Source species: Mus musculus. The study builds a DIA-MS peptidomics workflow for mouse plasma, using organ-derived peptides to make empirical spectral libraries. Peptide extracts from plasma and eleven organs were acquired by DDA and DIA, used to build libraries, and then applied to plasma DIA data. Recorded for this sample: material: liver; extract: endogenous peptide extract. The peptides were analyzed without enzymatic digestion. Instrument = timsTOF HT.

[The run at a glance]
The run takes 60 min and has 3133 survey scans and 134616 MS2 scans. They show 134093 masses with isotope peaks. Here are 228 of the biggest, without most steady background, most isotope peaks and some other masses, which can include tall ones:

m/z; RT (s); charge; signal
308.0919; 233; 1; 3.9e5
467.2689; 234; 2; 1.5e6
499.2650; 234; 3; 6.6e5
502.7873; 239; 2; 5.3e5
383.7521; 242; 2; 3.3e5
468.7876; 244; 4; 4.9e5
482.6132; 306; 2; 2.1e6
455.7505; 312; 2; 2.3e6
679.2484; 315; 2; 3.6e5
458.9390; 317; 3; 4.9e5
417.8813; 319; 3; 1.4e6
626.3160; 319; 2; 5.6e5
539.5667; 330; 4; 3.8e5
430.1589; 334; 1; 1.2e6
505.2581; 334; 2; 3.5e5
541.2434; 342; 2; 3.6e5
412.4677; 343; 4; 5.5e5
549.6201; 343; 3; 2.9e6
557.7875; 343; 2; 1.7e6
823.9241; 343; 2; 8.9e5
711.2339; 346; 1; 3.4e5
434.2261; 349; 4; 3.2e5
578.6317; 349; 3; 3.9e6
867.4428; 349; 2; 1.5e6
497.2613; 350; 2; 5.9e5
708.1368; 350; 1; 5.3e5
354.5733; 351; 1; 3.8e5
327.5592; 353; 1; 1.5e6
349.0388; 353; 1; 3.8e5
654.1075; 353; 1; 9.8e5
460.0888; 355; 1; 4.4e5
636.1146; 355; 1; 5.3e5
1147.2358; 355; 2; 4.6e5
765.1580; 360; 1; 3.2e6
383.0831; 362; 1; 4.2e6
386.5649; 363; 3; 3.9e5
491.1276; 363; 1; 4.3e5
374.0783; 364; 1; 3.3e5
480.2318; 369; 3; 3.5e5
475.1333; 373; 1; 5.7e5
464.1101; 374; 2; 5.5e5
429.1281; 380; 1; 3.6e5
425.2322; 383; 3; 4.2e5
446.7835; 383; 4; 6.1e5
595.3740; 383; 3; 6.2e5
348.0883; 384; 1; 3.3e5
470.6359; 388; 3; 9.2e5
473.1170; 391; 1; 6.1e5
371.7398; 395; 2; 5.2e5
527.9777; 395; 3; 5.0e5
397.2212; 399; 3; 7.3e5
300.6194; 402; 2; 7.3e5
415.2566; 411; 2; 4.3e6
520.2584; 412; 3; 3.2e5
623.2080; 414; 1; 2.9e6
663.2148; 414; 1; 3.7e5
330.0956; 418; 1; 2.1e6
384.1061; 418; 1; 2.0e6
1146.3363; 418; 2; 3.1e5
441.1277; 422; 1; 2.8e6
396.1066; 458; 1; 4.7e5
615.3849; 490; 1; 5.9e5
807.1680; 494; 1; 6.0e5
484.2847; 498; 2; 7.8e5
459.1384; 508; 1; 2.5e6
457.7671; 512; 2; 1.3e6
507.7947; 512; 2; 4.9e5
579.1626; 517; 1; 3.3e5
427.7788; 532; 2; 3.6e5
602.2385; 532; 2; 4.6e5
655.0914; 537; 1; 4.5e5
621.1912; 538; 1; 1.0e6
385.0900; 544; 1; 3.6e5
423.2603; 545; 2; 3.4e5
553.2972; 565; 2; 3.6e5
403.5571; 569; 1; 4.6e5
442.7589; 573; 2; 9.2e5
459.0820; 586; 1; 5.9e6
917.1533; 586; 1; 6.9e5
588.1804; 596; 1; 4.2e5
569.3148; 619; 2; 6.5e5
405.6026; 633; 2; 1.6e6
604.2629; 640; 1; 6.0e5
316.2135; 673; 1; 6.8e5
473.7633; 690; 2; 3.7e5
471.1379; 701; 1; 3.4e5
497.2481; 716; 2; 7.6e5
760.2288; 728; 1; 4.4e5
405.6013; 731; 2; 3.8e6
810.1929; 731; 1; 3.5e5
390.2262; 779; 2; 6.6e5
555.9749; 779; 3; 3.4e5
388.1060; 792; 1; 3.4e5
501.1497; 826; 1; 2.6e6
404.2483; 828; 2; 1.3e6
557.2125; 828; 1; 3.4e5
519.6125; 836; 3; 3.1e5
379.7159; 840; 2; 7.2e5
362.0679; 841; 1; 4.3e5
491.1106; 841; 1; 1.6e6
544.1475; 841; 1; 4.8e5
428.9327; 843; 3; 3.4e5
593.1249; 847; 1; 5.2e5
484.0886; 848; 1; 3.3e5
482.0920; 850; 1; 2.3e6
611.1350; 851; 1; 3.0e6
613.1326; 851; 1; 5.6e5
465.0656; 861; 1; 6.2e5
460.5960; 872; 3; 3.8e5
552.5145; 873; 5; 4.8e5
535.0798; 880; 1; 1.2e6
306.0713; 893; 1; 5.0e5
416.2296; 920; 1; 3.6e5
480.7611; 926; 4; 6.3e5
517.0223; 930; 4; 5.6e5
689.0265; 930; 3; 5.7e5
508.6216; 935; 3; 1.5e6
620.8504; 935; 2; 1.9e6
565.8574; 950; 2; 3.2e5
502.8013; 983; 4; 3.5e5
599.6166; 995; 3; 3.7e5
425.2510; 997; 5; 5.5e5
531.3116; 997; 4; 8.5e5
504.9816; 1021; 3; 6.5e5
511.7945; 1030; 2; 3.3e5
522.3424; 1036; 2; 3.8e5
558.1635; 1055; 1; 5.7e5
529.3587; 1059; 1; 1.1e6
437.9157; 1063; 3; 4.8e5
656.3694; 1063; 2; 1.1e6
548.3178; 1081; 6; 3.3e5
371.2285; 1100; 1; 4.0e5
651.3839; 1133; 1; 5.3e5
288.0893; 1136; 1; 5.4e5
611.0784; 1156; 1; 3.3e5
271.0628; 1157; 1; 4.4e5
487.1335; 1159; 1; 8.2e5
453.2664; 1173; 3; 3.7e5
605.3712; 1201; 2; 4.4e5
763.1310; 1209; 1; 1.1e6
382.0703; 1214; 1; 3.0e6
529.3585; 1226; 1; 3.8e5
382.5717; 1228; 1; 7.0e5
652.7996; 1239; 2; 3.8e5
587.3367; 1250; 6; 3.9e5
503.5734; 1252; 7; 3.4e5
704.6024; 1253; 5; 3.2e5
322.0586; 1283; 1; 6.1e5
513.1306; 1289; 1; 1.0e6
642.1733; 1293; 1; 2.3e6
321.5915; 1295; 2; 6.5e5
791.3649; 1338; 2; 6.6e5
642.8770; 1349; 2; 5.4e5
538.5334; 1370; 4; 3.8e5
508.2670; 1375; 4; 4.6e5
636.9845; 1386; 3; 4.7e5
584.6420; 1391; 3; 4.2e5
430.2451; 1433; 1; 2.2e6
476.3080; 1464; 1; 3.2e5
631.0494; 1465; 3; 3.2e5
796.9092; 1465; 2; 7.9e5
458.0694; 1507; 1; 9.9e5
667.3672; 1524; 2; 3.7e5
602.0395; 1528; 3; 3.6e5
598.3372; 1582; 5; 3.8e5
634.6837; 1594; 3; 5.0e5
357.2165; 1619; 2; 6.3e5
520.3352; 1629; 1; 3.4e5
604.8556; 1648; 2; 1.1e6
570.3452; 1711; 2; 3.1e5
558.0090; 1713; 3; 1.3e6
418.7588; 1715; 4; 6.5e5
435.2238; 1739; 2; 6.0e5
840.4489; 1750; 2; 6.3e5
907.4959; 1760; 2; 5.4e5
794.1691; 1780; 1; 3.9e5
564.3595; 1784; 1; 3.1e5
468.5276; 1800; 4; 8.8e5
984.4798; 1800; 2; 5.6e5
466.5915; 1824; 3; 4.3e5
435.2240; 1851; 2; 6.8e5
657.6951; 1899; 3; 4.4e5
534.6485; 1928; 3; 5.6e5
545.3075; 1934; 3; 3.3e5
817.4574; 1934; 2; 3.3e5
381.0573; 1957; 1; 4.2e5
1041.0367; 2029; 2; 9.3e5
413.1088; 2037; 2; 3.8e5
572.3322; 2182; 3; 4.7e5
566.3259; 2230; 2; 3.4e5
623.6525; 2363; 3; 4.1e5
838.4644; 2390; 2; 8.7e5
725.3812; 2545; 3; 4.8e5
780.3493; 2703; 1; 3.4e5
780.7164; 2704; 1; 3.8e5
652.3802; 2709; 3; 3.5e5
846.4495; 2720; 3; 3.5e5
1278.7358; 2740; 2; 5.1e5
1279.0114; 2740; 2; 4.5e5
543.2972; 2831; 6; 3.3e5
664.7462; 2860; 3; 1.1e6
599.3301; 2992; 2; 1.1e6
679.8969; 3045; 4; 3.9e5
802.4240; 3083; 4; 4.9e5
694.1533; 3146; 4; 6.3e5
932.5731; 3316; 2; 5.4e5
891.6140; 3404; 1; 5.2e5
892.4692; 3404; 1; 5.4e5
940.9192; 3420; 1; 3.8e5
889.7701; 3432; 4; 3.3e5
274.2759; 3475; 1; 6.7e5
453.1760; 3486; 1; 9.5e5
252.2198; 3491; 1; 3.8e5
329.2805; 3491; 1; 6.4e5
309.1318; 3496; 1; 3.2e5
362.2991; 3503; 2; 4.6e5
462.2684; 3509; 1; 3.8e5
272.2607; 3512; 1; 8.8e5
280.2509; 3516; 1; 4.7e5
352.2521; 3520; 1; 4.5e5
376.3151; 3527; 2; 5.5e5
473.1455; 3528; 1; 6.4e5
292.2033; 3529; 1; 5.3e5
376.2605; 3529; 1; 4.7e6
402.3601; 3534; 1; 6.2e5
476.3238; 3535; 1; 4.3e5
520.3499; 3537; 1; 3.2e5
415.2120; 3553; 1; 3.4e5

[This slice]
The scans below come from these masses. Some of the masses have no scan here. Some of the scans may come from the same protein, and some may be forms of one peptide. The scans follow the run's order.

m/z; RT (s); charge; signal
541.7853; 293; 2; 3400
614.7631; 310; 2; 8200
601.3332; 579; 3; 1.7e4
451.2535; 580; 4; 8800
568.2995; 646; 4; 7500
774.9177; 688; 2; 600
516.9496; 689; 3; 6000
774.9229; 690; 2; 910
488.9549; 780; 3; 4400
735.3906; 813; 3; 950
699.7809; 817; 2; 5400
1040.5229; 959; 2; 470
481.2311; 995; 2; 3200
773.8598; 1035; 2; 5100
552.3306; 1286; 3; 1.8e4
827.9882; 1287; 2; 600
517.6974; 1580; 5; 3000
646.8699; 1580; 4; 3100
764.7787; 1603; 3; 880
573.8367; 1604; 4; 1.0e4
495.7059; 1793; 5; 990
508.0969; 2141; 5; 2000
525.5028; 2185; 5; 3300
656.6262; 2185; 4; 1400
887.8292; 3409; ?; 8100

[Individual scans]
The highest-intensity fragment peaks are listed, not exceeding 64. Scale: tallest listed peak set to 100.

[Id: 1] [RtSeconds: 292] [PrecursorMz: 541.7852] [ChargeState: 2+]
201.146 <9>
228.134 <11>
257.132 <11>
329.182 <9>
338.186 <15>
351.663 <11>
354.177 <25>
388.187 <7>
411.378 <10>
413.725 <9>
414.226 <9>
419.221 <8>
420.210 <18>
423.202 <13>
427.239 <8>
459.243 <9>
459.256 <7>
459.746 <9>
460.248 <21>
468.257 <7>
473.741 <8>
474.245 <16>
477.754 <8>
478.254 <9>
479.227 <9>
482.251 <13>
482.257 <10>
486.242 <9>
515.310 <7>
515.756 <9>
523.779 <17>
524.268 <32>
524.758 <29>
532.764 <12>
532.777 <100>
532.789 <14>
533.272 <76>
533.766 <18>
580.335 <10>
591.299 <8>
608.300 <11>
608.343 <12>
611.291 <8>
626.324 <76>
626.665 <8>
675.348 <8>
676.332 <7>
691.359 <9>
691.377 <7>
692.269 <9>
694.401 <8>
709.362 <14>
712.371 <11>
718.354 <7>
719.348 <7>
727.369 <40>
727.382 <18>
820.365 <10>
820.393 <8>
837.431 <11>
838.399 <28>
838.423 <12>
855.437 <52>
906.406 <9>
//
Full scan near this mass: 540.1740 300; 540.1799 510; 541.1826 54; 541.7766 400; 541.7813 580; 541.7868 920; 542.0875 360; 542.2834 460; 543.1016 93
Peaks accounted for: 354.177 [y3 +PHT]; 626.324 [y6 +GKS]; 727.369 [y7 +T]; 855.437 [y8 +Q]; 477.754 [y9 2+ +V]; 228.134 [b2 +QV]; 413.725 [b8 2+]; 482.257 [b9 2+ +H]; 423.202 [y4-H2O]; 709.362 [y7-H2O]; 837.431 [y8-H2O]; 838.399 [y8-NH3]; 419.221 [y8-H2O 2+]; 338.186 [b3-H2O]; 712.371 [b7-NH3]; 473.741 [b9-NH3 2+]; 532.777 [precursor-H2O 2+]; 533.272 [precursor-NH3 2+]; 329.182 [int. VQT]; 414.226 [b8 2+ isotope]; 478.254 [y9 2+ isotope]
Best candidate: QVQTGKSPHT
Est. probability: 0.99
Close rivals: none found
Protein: Solute carrier family 22 member 1 (Slc22a1, O08966)

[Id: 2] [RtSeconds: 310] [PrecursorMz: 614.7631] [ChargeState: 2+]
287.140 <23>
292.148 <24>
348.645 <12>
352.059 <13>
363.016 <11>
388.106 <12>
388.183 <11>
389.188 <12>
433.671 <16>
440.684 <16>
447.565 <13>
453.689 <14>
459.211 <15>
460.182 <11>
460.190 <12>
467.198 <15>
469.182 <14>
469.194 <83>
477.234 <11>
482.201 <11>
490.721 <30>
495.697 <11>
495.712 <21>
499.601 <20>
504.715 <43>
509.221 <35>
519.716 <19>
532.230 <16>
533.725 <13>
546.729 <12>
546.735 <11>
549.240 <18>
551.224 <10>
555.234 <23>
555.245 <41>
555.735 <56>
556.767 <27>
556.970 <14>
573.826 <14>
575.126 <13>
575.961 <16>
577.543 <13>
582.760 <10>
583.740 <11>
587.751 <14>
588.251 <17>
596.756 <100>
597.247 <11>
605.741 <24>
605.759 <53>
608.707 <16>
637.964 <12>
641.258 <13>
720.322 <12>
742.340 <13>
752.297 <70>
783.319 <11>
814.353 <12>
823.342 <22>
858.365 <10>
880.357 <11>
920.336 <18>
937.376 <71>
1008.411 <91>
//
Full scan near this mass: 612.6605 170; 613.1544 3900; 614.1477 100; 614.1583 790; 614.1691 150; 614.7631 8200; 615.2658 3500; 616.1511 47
Peaks accounted for: 292.148 [y3 +ATT]; 477.234 [y6 +AGG]; 720.322 [y9 +GGE]; 752.297 [b9]; 823.342 [b10 +A]; 880.357 [b11 +G]; 440.684 [b11 2+]; 937.376 [b12 +G]; 469.194 [b12 2+]; 1008.411 [b13 +A]; 504.715 [b13 2+]; 555.234 [b14 2+ +T]; 388.183 [y5-H2O]; 459.211 [y6-H2O]; 588.251 [y7-H2O]; 460.190 [b12-H2O 2+]; 495.712 [b13-H2O 2+]; 605.759 [precursor-H2O 2+]
Best candidate: GGHGEAGGEAGGATT
Est. probability: 0.99
Close rivals: none found
Protein: Mitochondrial import inner membrane translocase subunit Tim29 (Timm29, Q8BGX2)

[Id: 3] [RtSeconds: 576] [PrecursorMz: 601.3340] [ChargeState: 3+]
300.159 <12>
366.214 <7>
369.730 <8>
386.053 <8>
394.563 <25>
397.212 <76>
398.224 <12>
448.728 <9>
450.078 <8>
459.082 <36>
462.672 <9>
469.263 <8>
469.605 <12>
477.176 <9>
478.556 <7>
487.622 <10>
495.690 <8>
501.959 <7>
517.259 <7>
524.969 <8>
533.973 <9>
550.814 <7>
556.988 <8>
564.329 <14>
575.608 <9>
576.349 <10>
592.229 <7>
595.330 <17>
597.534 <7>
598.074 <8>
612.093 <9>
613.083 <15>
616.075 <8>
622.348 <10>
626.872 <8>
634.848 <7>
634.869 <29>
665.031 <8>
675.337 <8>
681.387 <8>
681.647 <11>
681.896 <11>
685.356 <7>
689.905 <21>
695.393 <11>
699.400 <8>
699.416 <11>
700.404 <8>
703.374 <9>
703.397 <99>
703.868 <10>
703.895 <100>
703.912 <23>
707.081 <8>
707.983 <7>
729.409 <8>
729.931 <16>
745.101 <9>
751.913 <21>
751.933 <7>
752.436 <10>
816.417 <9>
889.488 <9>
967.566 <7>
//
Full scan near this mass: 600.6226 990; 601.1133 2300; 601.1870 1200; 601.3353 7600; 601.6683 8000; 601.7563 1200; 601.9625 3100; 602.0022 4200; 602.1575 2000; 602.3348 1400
Peaks accounted for: 300.159 [y3 +PPS]; 397.212 [y4 +P]; 448.728 [y9 2+]; 703.868 [y14 2+]; 550.814 [b11 2+]; 634.869 [b13 2+ +PA]; 703.397 [b14 2+ +H]; 751.913 [b15 2+ +P]; 564.329 [b6-H2O]; 889.488 [b9-NH3]; 595.330 [precursor-H2O 3+]; 703.895 [b14 2+ isotope]
Best candidate: AARPVSRPAPPPAHPPPS
Est. probability: 0.90
Close rivals: none found
Protein: Coiled-coil-helix-coiled-coil-helix domain containing 10 (Chchd10, Q7TNL9)

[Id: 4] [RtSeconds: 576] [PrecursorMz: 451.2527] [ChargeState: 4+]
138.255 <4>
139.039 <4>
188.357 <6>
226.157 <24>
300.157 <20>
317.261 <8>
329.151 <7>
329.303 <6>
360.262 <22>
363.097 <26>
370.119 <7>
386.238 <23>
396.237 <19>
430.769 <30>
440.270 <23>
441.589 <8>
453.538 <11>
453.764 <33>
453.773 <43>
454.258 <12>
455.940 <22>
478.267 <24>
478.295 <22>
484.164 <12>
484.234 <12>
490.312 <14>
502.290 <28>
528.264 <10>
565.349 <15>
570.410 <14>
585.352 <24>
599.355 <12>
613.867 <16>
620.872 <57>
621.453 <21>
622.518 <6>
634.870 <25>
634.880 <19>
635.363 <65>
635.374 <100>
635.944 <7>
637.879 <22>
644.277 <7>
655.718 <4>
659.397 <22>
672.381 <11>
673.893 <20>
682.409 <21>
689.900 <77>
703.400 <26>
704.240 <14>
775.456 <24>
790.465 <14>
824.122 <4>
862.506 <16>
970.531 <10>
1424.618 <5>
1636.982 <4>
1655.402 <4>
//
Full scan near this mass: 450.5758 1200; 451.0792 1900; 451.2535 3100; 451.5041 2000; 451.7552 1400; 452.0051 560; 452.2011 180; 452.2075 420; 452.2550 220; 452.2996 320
Same neutral mass as scan 3, in a different charge state and at about the same time. The peaks in common include scan 3's b13 2+, b14 2+ and y3.
Peaks accounted for: 300.157 [y3 +PPS]; 396.237 [b4]; 453.764 [b9 2+]; 502.290 [b10 2+ +P]; 599.355 [b12 2+ +PP]; 634.870 [b13 2+ +A]; 703.400 [b14 2+ +H]
Best candidate: AARPVSRPAPPPAHPPPS
Est. probability: 0.90
Close rivals: none found
Protein: Coiled-coil-helix-coiled-coil-helix domain containing 10 (Chchd10, Q7TNL9)

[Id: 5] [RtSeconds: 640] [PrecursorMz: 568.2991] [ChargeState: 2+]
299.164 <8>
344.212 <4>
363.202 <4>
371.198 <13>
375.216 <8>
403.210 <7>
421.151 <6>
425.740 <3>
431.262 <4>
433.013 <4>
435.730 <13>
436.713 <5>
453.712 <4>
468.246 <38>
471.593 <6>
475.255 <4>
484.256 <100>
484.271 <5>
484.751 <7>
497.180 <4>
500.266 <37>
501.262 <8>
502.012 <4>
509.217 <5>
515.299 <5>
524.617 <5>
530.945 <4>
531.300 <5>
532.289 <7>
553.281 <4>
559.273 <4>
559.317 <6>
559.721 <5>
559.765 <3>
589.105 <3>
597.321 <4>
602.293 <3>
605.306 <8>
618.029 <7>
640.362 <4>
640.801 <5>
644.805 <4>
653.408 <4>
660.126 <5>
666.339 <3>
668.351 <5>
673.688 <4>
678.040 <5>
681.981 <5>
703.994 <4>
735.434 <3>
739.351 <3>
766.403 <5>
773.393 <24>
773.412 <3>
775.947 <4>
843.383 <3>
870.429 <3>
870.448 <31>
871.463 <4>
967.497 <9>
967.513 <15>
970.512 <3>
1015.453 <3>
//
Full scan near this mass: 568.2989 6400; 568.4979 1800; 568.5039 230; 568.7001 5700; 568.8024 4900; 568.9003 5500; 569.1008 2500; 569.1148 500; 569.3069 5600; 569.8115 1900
Peaks accounted for: 371.198 [y4]; 468.246 [y5 +P]; 605.306 [y6 +H]; 773.393 [y8 +PA]; 870.448 [y9 +P]; 435.730 [y9 2+]; 967.497 [y10 +P]; 484.256 [y10 2+]; 363.202 [b4]; 531.300 [b6 +PA]; 668.351 [b7 +H]; 475.255 [y10-H2O 2+]; 640.362 [a7]; 403.210 [int. PPAH]; 500.266 [int. PPPAH]
Best candidate: PAPPPAHPPPSA
Est. probability: 0.95
Close rivals: none found
Protein: Coiled-coil-helix-coiled-coil-helix domain containing 10 (Chchd10, Q7TNL9)

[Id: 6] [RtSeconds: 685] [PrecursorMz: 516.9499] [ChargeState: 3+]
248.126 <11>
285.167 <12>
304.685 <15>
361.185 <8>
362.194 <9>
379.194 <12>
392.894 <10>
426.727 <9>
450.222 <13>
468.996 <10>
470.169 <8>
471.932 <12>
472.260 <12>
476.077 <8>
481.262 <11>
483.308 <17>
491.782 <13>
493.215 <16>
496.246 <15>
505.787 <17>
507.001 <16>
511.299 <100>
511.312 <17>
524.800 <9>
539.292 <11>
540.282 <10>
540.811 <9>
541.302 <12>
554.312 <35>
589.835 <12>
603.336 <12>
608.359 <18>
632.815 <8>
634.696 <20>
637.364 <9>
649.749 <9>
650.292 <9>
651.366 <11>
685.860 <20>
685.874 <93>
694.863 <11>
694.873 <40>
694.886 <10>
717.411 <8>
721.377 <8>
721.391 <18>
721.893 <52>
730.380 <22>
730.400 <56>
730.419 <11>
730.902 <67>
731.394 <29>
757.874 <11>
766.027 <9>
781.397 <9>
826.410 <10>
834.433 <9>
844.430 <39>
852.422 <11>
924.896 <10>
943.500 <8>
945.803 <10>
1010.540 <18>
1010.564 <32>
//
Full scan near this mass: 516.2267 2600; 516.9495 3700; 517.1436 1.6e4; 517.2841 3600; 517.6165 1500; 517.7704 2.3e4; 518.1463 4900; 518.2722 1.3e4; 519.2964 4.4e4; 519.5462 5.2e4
Peaks accounted for: 248.126 [y3 +SAA]; 539.292 [y6 +PPP]; 844.430 [y9 +PAH]; 511.299 [b5]; 608.359 [b6 +P]; 304.685 [b6 2+]; 1010.564 [b10]; 505.787 [b10 2+]; 554.312 [b11 2+ +P]; 651.366 [b13 2+ +PP]; 694.873 [b14 2+ +S]; 730.400 [b15 2+ +A]; 826.410 [y9-H2O]; 685.874 [b14-H2O 2+]; 721.391 [b15-H2O 2+]; 721.893 [b15-NH3 2+]; 483.308 [a5]; 730.902 [b15 2+ isotope]
Best candidate: VSRPAPPPAHPPPSAA
Est. probability: 0.99
Close rivals: none found
Protein: Coiled-coil-helix-coiled-coil-helix domain containing 10 (Chchd10, Q7TNL9)

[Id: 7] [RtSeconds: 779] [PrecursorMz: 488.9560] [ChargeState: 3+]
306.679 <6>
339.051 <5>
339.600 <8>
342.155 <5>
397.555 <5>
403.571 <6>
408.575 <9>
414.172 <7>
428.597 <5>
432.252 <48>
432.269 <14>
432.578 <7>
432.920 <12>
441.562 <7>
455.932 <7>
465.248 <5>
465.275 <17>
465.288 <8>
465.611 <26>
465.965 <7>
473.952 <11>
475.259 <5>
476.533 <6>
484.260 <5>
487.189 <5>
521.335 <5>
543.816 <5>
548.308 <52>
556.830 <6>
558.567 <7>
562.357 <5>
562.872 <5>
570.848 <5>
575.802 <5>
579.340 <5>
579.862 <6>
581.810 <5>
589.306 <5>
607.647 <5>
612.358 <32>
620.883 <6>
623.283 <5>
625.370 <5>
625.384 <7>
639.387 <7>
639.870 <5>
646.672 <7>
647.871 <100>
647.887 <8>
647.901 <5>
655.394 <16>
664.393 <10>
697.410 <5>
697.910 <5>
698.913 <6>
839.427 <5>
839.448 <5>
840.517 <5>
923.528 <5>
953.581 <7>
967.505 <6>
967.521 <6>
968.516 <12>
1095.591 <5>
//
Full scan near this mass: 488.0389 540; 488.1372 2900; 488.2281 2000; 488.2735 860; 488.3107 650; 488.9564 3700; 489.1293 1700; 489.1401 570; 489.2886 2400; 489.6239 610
Peaks accounted for: 342.155 [y2 +WH]; 839.448 [y6]; 967.505 [y7 +Q]; 484.260 [y7 2+]; 1095.591 [y8 +K]; 548.308 [y8 2+]; 612.358 [y9 2+ +K]; 408.575 [y9 3+]; 647.871 [y10 2+ +A]; 432.252 [y10 3+]; 697.410 [y11 2+ +V]; 465.275 [y11 3+]; 562.357 [b10 2+]; 655.394 [b11 2+ +W]; 475.259 [y7-H2O 2+]; 465.611 [y11 3+ isotope]; 697.910 [y11 2+ isotope]
Best candidate: AVAKKQIDRLWH
Est. probability: 0.99
Close rivals: none found
Protein: Alanine--glyoxylate aminotransferase 2, mitochondrial (Agxt2, Q3UEG6)

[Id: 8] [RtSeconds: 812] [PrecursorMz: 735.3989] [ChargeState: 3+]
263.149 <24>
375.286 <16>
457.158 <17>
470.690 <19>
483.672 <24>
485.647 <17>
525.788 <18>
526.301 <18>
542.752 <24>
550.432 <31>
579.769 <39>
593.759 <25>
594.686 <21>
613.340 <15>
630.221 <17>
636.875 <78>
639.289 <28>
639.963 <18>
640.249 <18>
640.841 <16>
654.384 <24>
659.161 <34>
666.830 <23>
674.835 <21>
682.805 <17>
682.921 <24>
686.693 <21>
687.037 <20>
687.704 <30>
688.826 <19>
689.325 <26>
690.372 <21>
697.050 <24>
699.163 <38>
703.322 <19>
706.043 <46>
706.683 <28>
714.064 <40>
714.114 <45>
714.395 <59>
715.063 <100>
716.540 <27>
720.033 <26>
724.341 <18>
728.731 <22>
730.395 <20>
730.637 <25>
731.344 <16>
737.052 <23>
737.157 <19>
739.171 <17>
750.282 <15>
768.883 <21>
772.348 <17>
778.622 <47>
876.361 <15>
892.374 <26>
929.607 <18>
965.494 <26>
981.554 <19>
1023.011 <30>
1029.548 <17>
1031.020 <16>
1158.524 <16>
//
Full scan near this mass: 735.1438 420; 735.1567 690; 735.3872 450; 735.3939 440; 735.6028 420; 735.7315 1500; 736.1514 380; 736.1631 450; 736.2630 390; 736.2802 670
Peaks accounted for: 697.050 [y19 3+]; 965.494 [b18 2+]; 1029.548 [b19 2+ +K]; 457.158 [b4-H2O]; 714.064 [precursor-CH4SO 3+]; 714.395 [precursor-CH4SO 3+ isotope]
Best candidate: DEETVRKAM(+15.99)EAVAAQGKVKK
Est. probability: 0.40
Close rivals: none found
Protein: Phosphoglycerate mutase 1 (Pgam1, Q9DBJ1), if the peptide is right

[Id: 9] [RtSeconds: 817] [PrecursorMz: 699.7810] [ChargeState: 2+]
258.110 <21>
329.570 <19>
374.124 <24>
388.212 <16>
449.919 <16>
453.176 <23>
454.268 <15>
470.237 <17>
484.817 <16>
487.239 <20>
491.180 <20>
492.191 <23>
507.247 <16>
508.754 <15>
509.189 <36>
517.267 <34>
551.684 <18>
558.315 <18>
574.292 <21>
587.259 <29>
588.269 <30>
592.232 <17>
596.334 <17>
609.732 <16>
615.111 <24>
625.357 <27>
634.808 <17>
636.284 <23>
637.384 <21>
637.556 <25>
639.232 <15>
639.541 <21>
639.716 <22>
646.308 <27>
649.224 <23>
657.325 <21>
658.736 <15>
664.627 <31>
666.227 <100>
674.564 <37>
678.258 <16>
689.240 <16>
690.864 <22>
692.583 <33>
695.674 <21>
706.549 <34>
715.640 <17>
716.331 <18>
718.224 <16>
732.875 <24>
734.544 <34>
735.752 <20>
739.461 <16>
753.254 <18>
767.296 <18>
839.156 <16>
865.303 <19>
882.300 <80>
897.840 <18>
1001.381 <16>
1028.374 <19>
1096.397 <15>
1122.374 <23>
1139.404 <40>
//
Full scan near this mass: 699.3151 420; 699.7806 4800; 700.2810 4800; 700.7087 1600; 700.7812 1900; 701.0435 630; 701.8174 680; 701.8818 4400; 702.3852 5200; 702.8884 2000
Peaks accounted for: 388.212 [y3 +QLQ]; 517.267 [y4 +E]; 646.308 [y5 +E]; 374.124 [b3 +EED]; 666.227 [b5 +YE]; 753.254 [b6 +S]; 882.300 [b7 +E]; 1139.404 [b9 +EQ]; 1122.374 [b9-NH3]; 509.189 [int. YESE]
Best candidate: EEDYESEEQLQ
Est. probability: 0.99
Close rivals: none found
Protein: Ubiquinone biosynthesis protein COQ9, mitochondrial (Coq9, Q8K1Z0)

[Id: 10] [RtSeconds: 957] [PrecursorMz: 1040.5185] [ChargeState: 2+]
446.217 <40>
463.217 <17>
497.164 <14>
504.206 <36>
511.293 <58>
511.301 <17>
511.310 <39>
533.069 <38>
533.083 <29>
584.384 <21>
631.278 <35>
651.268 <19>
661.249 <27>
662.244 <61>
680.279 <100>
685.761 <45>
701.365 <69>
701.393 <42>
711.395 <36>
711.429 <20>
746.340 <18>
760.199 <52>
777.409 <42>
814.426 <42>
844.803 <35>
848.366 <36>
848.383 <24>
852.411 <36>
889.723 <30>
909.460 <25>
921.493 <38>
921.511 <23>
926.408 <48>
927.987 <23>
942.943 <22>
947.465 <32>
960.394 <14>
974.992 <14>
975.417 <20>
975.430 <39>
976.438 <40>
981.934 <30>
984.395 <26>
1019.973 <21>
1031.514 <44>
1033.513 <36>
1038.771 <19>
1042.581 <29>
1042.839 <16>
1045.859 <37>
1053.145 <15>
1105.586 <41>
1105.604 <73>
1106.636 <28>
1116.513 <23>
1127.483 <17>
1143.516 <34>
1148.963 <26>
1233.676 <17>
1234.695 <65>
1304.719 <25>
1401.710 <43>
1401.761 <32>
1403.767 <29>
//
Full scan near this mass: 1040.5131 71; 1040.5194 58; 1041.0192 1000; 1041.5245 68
Peaks accounted for: 511.301 [y5]; 1105.604 [y11]; 1233.676 [y12 +Q]; 1304.719 [y13 +A]; 1401.761 [y14 +P]; 701.393 [y14 2+]; 975.417 [b10]; 1143.516 [b12 +PA]; 947.465 [b19 2+]; 661.249 [b7-H2O]; 662.244 [b7-NH3]; 1031.514 [precursor-H2O 2+]
Best candidate: FSGGNSEPAQPAVQQAPARPA
Est. probability: 0.90
Close rivals: none found
Protein: Coiled-coil-helix-coiled-coil-helix domain containing 10 (Chchd10, Q7TNL9)

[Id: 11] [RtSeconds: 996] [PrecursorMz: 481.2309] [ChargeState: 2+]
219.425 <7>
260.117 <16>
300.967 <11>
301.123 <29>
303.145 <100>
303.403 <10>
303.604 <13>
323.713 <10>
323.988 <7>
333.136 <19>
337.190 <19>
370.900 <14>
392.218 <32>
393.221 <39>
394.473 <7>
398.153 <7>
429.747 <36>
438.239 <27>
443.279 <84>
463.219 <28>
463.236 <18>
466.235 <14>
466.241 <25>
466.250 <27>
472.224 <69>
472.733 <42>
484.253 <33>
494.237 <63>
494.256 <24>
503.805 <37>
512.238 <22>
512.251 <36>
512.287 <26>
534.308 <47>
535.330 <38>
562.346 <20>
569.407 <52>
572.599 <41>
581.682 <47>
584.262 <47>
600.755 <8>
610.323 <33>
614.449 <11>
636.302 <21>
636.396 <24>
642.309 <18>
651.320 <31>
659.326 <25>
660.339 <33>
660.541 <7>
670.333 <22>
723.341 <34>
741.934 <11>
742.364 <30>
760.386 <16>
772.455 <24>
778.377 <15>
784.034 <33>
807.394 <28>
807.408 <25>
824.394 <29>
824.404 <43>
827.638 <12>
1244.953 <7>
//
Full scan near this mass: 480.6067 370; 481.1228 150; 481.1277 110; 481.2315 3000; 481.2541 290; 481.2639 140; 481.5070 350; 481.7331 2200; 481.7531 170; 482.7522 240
Peaks accounted for: 303.145 [y2 +FH]; 636.302 [y5 +SVF]; 723.341 [y6 +S]; 824.394 [y7 +T]; 512.251 [b5]; 659.326 [b6 +F]; 494.237 [b5-H2O]; 484.253 [a5]; 472.224 [precursor-H2O 2+]
Best candidate: HTSSVFFH
Est. probability: 0.98
Close rivals: none found
Protein: Alanine--glyoxylate aminotransferase 2, mitochondrial (Agxt2, Q3UEG6)

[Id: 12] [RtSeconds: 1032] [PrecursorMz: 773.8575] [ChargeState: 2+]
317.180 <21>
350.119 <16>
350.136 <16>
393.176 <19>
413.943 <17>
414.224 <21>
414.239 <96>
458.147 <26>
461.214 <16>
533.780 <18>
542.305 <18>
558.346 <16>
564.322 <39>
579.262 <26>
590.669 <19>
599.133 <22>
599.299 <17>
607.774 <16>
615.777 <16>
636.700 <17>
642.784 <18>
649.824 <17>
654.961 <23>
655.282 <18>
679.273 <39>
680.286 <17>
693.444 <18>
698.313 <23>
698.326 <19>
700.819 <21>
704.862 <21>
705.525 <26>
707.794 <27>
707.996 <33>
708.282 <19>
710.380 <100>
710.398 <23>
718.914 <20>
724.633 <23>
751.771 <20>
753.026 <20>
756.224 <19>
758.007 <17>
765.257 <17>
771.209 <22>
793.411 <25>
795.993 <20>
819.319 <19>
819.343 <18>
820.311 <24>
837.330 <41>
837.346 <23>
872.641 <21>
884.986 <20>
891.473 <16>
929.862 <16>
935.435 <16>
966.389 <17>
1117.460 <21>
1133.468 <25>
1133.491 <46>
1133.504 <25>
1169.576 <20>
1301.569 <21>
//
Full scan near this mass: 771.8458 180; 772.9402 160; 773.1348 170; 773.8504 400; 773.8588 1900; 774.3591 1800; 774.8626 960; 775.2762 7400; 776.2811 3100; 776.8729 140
Peaks accounted for: 317.180 [y3 +AVQ]; 414.239 [y4 +P]; 710.380 [y7 +PAQ]; 393.176 [b4]; 708.282 [b8]; 837.330 [b9 +E]; 1133.491 [b12 +PAQ]; 1301.569 [b14 +PA]; 819.319 [b9-H2O]; 820.311 [b9-NH3]
Best candidate: SAFSGGNSEPAQPAVQ
Est. probability: 0.90
Close rivals: none found
Protein: Coiled-coil-helix-coiled-coil-helix domain containing 10 (Chchd10, Q7TNL9)

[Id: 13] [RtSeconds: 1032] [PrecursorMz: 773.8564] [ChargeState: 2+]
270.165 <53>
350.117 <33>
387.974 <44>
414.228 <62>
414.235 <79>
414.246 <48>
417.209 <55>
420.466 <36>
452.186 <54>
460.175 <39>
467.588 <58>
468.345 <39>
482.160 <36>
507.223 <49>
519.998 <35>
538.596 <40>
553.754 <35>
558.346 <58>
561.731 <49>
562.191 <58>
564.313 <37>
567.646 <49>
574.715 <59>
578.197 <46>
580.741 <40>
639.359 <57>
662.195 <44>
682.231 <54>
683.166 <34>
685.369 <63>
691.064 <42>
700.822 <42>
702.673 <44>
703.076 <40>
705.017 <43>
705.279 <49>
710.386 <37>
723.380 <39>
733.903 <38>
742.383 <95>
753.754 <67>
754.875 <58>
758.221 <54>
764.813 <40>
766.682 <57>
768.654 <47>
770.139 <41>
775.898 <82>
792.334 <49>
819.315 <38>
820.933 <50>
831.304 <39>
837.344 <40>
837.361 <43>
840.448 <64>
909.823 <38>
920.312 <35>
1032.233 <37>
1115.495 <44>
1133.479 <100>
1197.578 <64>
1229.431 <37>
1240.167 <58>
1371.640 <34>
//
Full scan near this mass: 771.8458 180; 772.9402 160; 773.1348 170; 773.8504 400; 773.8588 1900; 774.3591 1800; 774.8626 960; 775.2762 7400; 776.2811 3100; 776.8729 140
The same precursor as scan 12 and at about the same time. Recurring here: that scan's b9, b12, y4 and y7.
Peaks accounted for: 414.235 [y4]; 710.386 [y7 +PAQ]; 507.223 [b6]; 837.344 [b9 +NSE]; 1133.479 [b12 +PAQ]; 1371.640 [y14-NH3]; 819.315 [b9-H2O]; 1115.495 [b12-H2O]
Best candidate: SAFSGGNSEPAQPAVQ
Est. probability: 0.60
Close rivals: none found
Protein: Coiled-coil-helix-coiled-coil-helix domain containing 10 (Chchd10, Q7TNL9), if the peptide is right

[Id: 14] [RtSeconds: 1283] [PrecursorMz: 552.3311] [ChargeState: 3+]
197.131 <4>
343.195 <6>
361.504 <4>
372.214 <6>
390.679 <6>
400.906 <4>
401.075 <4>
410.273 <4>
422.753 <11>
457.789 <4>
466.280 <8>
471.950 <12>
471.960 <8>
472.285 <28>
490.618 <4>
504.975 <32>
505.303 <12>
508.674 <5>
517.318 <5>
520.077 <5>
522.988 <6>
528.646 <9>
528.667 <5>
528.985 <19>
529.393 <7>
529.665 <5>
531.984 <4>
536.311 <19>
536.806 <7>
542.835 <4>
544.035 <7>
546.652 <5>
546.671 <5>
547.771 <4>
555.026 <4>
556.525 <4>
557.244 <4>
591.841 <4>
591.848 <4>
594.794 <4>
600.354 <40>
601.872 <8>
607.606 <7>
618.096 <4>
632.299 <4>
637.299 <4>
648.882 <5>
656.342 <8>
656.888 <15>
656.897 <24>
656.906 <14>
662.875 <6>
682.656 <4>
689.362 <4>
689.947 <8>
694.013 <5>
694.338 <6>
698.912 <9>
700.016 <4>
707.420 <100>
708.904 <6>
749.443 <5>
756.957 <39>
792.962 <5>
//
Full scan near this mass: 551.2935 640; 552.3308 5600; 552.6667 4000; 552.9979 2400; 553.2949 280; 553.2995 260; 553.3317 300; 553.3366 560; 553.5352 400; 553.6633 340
Peaks accounted for: 372.214 [y6 2+]; 536.311 [y9 2+ +NLT]; 600.354 [y10 2+ +K]; 656.897 [y11 2+ +L]; 707.420 [y12 2+ +T]; 471.950 [y12 3+]; 756.957 [y13 2+ +V]; 504.975 [y13 3+]; 343.195 [b4]; 662.875 [b13 2+]; 591.841 [y10-NH3 2+]; 698.912 [y12-NH3 2+]; 546.652 [precursor-NH3 3+]
Best candidate: AAVTLKNLTGLNQRR
Est. probability: 0.99
Close rivals: none found
Protein: Ubiquinone biosynthesis protein COQ9, mitochondrial (Coq9, Q8K1Z0)

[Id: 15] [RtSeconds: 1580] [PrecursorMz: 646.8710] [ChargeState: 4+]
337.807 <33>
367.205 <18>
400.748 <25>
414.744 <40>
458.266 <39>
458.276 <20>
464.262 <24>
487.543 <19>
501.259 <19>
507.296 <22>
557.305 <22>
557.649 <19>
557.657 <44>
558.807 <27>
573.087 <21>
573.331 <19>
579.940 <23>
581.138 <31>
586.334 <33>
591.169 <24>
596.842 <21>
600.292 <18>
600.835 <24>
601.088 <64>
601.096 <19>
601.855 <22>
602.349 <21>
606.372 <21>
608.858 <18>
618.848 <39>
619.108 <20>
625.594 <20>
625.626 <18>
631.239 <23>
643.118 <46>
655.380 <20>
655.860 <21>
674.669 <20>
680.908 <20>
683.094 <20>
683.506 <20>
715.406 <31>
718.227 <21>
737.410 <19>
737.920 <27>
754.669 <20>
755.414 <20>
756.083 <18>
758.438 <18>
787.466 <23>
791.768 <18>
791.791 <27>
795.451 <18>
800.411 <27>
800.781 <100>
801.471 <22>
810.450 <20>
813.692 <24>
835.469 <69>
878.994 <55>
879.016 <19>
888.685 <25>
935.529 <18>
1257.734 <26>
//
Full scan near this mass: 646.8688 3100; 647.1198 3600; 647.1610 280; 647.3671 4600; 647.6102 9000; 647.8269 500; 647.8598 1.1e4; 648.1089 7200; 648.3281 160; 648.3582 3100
Peaks accounted for: 1257.734 [y10]; 737.410 [y12 2+ +DT]; 835.469 [y14 2+ +PV]; 878.994 [y15 2+ +S]; 586.334 [y15 3+]; 935.529 [y16 2+ +L]; 800.781 [y20 3+]; 600.835 [y20 4+]; 715.406 [b6]; 414.744 [b7 2+ +L]; 458.266 [b8 2+ +S]; 810.450 [b21 3+]; 601.088 [y20 4+ isotope]
Best candidate: AIHKQHLSPVDTAYFRKPLLLH
Est. probability: 0.90
Close rivals: none found
Protein: Alanine--glyoxylate aminotransferase 2, mitochondrial (Agxt2, Q3UEG6)

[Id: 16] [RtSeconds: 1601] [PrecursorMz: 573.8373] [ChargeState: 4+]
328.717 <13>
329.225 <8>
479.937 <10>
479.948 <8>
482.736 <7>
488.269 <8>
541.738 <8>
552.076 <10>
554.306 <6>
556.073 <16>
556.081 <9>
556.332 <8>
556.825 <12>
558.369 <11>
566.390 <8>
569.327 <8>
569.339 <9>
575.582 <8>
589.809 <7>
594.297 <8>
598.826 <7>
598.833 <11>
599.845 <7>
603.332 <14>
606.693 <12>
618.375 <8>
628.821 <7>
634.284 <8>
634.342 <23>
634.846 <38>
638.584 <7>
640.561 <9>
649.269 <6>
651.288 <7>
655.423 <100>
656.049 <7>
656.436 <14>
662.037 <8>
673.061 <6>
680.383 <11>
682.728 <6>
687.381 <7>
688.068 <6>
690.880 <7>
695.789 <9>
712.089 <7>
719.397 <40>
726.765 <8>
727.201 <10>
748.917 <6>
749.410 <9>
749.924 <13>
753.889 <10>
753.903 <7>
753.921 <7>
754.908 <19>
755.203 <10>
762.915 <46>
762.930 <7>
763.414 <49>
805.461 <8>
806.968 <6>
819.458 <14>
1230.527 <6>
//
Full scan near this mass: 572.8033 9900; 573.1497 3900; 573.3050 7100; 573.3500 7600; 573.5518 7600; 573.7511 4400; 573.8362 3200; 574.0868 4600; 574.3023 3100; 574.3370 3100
Peaks accounted for: 558.369 [y5]; 655.423 [y6 +P]; 556.073 [y21 4+]; 554.306 [b6]; 634.342 [b12 2+]; 690.880 [b13 2+ +L]; 719.397 [b14 2+ +G]; 479.937 [b14 3+]; 762.915 [b15 2+ +S]; 819.458 [b16 2+ +L]; 569.339 [y11-NH3 2+]; 753.903 [b15-H2O 2+]; 569.327 [precursor-H2O 4+]; 763.414 [b15 2+ isotope]
Best candidate: APAASRLRVESELGSLPKRALA
Est. probability: 0.90
Close rivals: none found
Protein: Peroxisomal membrane protein 2 (Pxmp2, P42925)

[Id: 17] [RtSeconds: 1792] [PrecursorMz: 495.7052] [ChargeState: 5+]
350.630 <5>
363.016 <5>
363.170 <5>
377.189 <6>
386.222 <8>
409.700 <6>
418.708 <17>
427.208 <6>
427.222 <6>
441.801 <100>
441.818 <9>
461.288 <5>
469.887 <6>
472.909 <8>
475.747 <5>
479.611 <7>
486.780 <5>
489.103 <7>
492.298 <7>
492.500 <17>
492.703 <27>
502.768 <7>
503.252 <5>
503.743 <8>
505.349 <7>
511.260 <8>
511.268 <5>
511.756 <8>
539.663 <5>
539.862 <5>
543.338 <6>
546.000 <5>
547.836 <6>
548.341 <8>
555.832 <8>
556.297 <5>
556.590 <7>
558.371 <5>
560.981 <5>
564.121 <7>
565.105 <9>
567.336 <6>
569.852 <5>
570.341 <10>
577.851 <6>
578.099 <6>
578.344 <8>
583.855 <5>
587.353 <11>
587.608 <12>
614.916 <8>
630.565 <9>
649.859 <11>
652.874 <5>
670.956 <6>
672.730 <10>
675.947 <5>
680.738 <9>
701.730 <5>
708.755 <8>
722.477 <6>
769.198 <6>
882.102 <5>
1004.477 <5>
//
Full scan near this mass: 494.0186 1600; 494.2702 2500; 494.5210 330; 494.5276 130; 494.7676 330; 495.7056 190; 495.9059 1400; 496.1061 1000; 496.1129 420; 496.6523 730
Peaks accounted for: 670.956 [y11 2+]; 511.260 [b5]; 427.222 [b8 2+ +RAD]; 475.747 [b9 2+ +P]; 539.663 [b15 3+]; 418.708 [b8-NH3 2+]; 1004.477 [b10-NH3]; 492.298 [precursor-NH3 5+]; 492.500 [precursor-NH3 5+ isotope]; 492.703 [precursor-NH3 5+ 2nd isotope]
Best candidate: KASHSRADPALIKKILERKLSL
Est. probability: 0.60
Close rivals: none found
Protein: Glutamyl-tRNA(Gln) amidotransferase subunit B, mitochondrial (Gatb, Q99JT1), if the peptide is right

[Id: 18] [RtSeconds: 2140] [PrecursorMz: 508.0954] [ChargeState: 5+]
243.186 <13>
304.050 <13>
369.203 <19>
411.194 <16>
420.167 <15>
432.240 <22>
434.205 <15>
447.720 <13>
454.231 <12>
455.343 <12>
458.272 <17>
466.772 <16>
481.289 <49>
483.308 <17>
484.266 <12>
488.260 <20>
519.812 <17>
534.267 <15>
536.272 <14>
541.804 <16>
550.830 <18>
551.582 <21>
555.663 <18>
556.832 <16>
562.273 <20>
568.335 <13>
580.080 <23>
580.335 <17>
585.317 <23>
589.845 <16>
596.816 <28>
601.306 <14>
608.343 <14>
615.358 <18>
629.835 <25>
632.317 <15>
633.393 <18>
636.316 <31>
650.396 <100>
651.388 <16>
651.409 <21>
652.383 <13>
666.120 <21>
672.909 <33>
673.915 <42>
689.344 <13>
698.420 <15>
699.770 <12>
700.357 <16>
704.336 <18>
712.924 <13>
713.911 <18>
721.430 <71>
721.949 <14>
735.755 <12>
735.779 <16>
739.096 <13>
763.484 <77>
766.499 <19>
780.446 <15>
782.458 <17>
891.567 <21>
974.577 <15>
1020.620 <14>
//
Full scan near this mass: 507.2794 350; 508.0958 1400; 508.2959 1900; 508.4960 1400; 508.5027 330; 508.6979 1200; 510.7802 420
Peaks accounted for: 650.396 [y5]; 763.484 [y6 +L]; 891.567 [y7 +K]; 1020.620 [y8 +E]; 672.909 [y11 2+ +PIN]; 721.430 [y12 2+ +P]; 481.289 [y12 3+]; 698.420 [y17 3+]; 484.266 [b8 2+]; 739.096 [b19 3+]; 712.924 [y12-NH3 2+]; 454.231 [int. PINE]
Best candidate: ALMQKFTFKPPINEKLSLKFR
Est. probability: 0.90
Close rivals: none found
Protein: Cytochrome P450 2J5 (Cyp2j5, O54749)

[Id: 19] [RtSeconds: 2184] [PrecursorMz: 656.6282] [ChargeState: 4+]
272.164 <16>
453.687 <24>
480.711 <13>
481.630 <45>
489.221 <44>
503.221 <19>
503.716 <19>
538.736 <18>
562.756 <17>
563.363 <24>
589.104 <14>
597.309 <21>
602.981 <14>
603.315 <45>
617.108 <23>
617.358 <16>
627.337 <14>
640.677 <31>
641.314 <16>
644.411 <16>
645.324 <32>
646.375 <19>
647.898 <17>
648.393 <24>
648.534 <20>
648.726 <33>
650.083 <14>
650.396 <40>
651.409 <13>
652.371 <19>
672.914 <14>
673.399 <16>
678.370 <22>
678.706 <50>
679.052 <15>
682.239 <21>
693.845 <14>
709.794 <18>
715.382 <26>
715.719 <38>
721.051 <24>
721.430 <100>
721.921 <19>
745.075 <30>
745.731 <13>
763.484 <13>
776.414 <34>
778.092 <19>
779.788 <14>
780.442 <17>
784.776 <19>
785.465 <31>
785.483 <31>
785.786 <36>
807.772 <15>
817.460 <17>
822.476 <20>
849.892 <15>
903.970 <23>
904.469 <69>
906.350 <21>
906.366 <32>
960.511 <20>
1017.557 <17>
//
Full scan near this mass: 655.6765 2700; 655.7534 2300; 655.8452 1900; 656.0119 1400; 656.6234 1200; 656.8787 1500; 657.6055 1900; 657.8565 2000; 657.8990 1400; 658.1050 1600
Compared with scan 18, the neutral mass is about 87.04 Da heavier. The peaks in common include that scan's y5, y6, y11 2+ and y12 2+.
Peaks accounted for: 563.363 [y4]; 650.396 [y5 +S]; 763.484 [y6 +L]; 672.914 [y11 2+]; 721.430 [y12 2+ +P]; 785.483 [y13 2+ +K]; 784.776 [y19 3+]; 822.476 [y20 3+ +L]; 617.108 [y20 4+]; 272.164 [b3 +SAL]; 652.371 [precursor-NH3 4+]; 617.358 [y20 4+ isotope]
Best candidate: SALMQKFTFKPPINEKLSLKFR
Est. probability: 0.90
Close rivals: none found
Protein: Cytochrome P450 2J5 (Cyp2j5, O54749)

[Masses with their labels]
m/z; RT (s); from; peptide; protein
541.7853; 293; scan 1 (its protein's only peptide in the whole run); QVQTGKSPHT; Slc22a1 (rests on one peptide)
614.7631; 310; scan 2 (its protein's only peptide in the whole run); GGHGEAGGEAGGATT; Timm29 (rests on one peptide)
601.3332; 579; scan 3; AARPVSRPAPPPAHPPPS; Chchd10
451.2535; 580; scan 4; AARPVSRPAPPPAHPPPS; Chchd10
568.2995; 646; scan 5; PAPPPAHPPPSA; Chchd10
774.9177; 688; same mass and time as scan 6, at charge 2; VSRPAPPPAHPPPSAA; Chchd10
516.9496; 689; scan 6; VSRPAPPPAHPPPSAA; Chchd10
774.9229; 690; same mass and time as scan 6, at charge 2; VSRPAPPPAHPPPSAA; Chchd10
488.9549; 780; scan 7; AVAKKQIDRLWH; Agxt2
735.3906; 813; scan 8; DEETVRKAM(+15.99)EAVAAQGKVKK (only a guess); Pgam1, if the peptide is right
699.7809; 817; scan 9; EEDYESEEQLQ; Coq9
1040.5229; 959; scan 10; FSGGNSEPAQPAVQQAPARPA; Chchd10
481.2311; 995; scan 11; HTSSVFFH; Agxt2
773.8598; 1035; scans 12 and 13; SAFSGGNSEPAQPAVQ; Chchd10
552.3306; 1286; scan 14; AAVTLKNLTGLNQRR; Coq9
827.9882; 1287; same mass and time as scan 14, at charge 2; AAVTLKNLTGLNQRR; Coq9
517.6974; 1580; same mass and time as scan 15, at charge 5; AIHKQHLSPVDTAYFRKPLLLH; Agxt2
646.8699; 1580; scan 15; AIHKQHLSPVDTAYFRKPLLLH; Agxt2
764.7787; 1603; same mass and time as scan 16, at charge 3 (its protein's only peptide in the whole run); APAASRLRVESELGSLPKRALA; Pxmp2 (rests on one peptide)
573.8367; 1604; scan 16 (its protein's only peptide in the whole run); APAASRLRVESELGSLPKRALA; Pxmp2 (rests on one peptide)
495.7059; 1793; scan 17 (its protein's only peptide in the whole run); KASHSRADPALIKKILERKLSL (uncertain); Gatb, if the peptide is right (rests on one peptide)
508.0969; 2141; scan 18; ALMQKFTFKPPINEKLSLKFR; Cyp2j5
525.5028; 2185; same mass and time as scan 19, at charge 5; SALMQKFTFKPPINEKLSLKFR; Cyp2j5
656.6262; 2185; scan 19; SALMQKFTFKPPINEKLSLKFR; Cyp2j5
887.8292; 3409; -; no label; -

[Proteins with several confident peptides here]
- Scans 3, 4, 5, 6, 10 and 12: 5 peptides of Coiled-coil-helix-coiled-coil-helix domain containing 10 (Chchd10, Q7TNL9). These scans cover residues 9-28 and 67-89 of its 138 residues. Scan 13 may belong here too.
- Scans 7, 11 and 15: 3 peptides of Alanine--glyoxylate aminotransferase 2, mitochondrial (Agxt2, Q3UEG6). These scans cover residues 67-88 and 124-142 of its 513 residues.
- Scans 9 and 14: 2 peptides of Ubiquinone biosynthesis protein COQ9, mitochondrial (Coq9, Q8K1Z0). These scans cover residues 85-95 and 299-313 of its 313 residues.
- Scans 18 and 19: 2 peptides of Cytochrome P450 2J5 (Cyp2j5, O54749). These scans cover residues 462-483 of its 501 residues.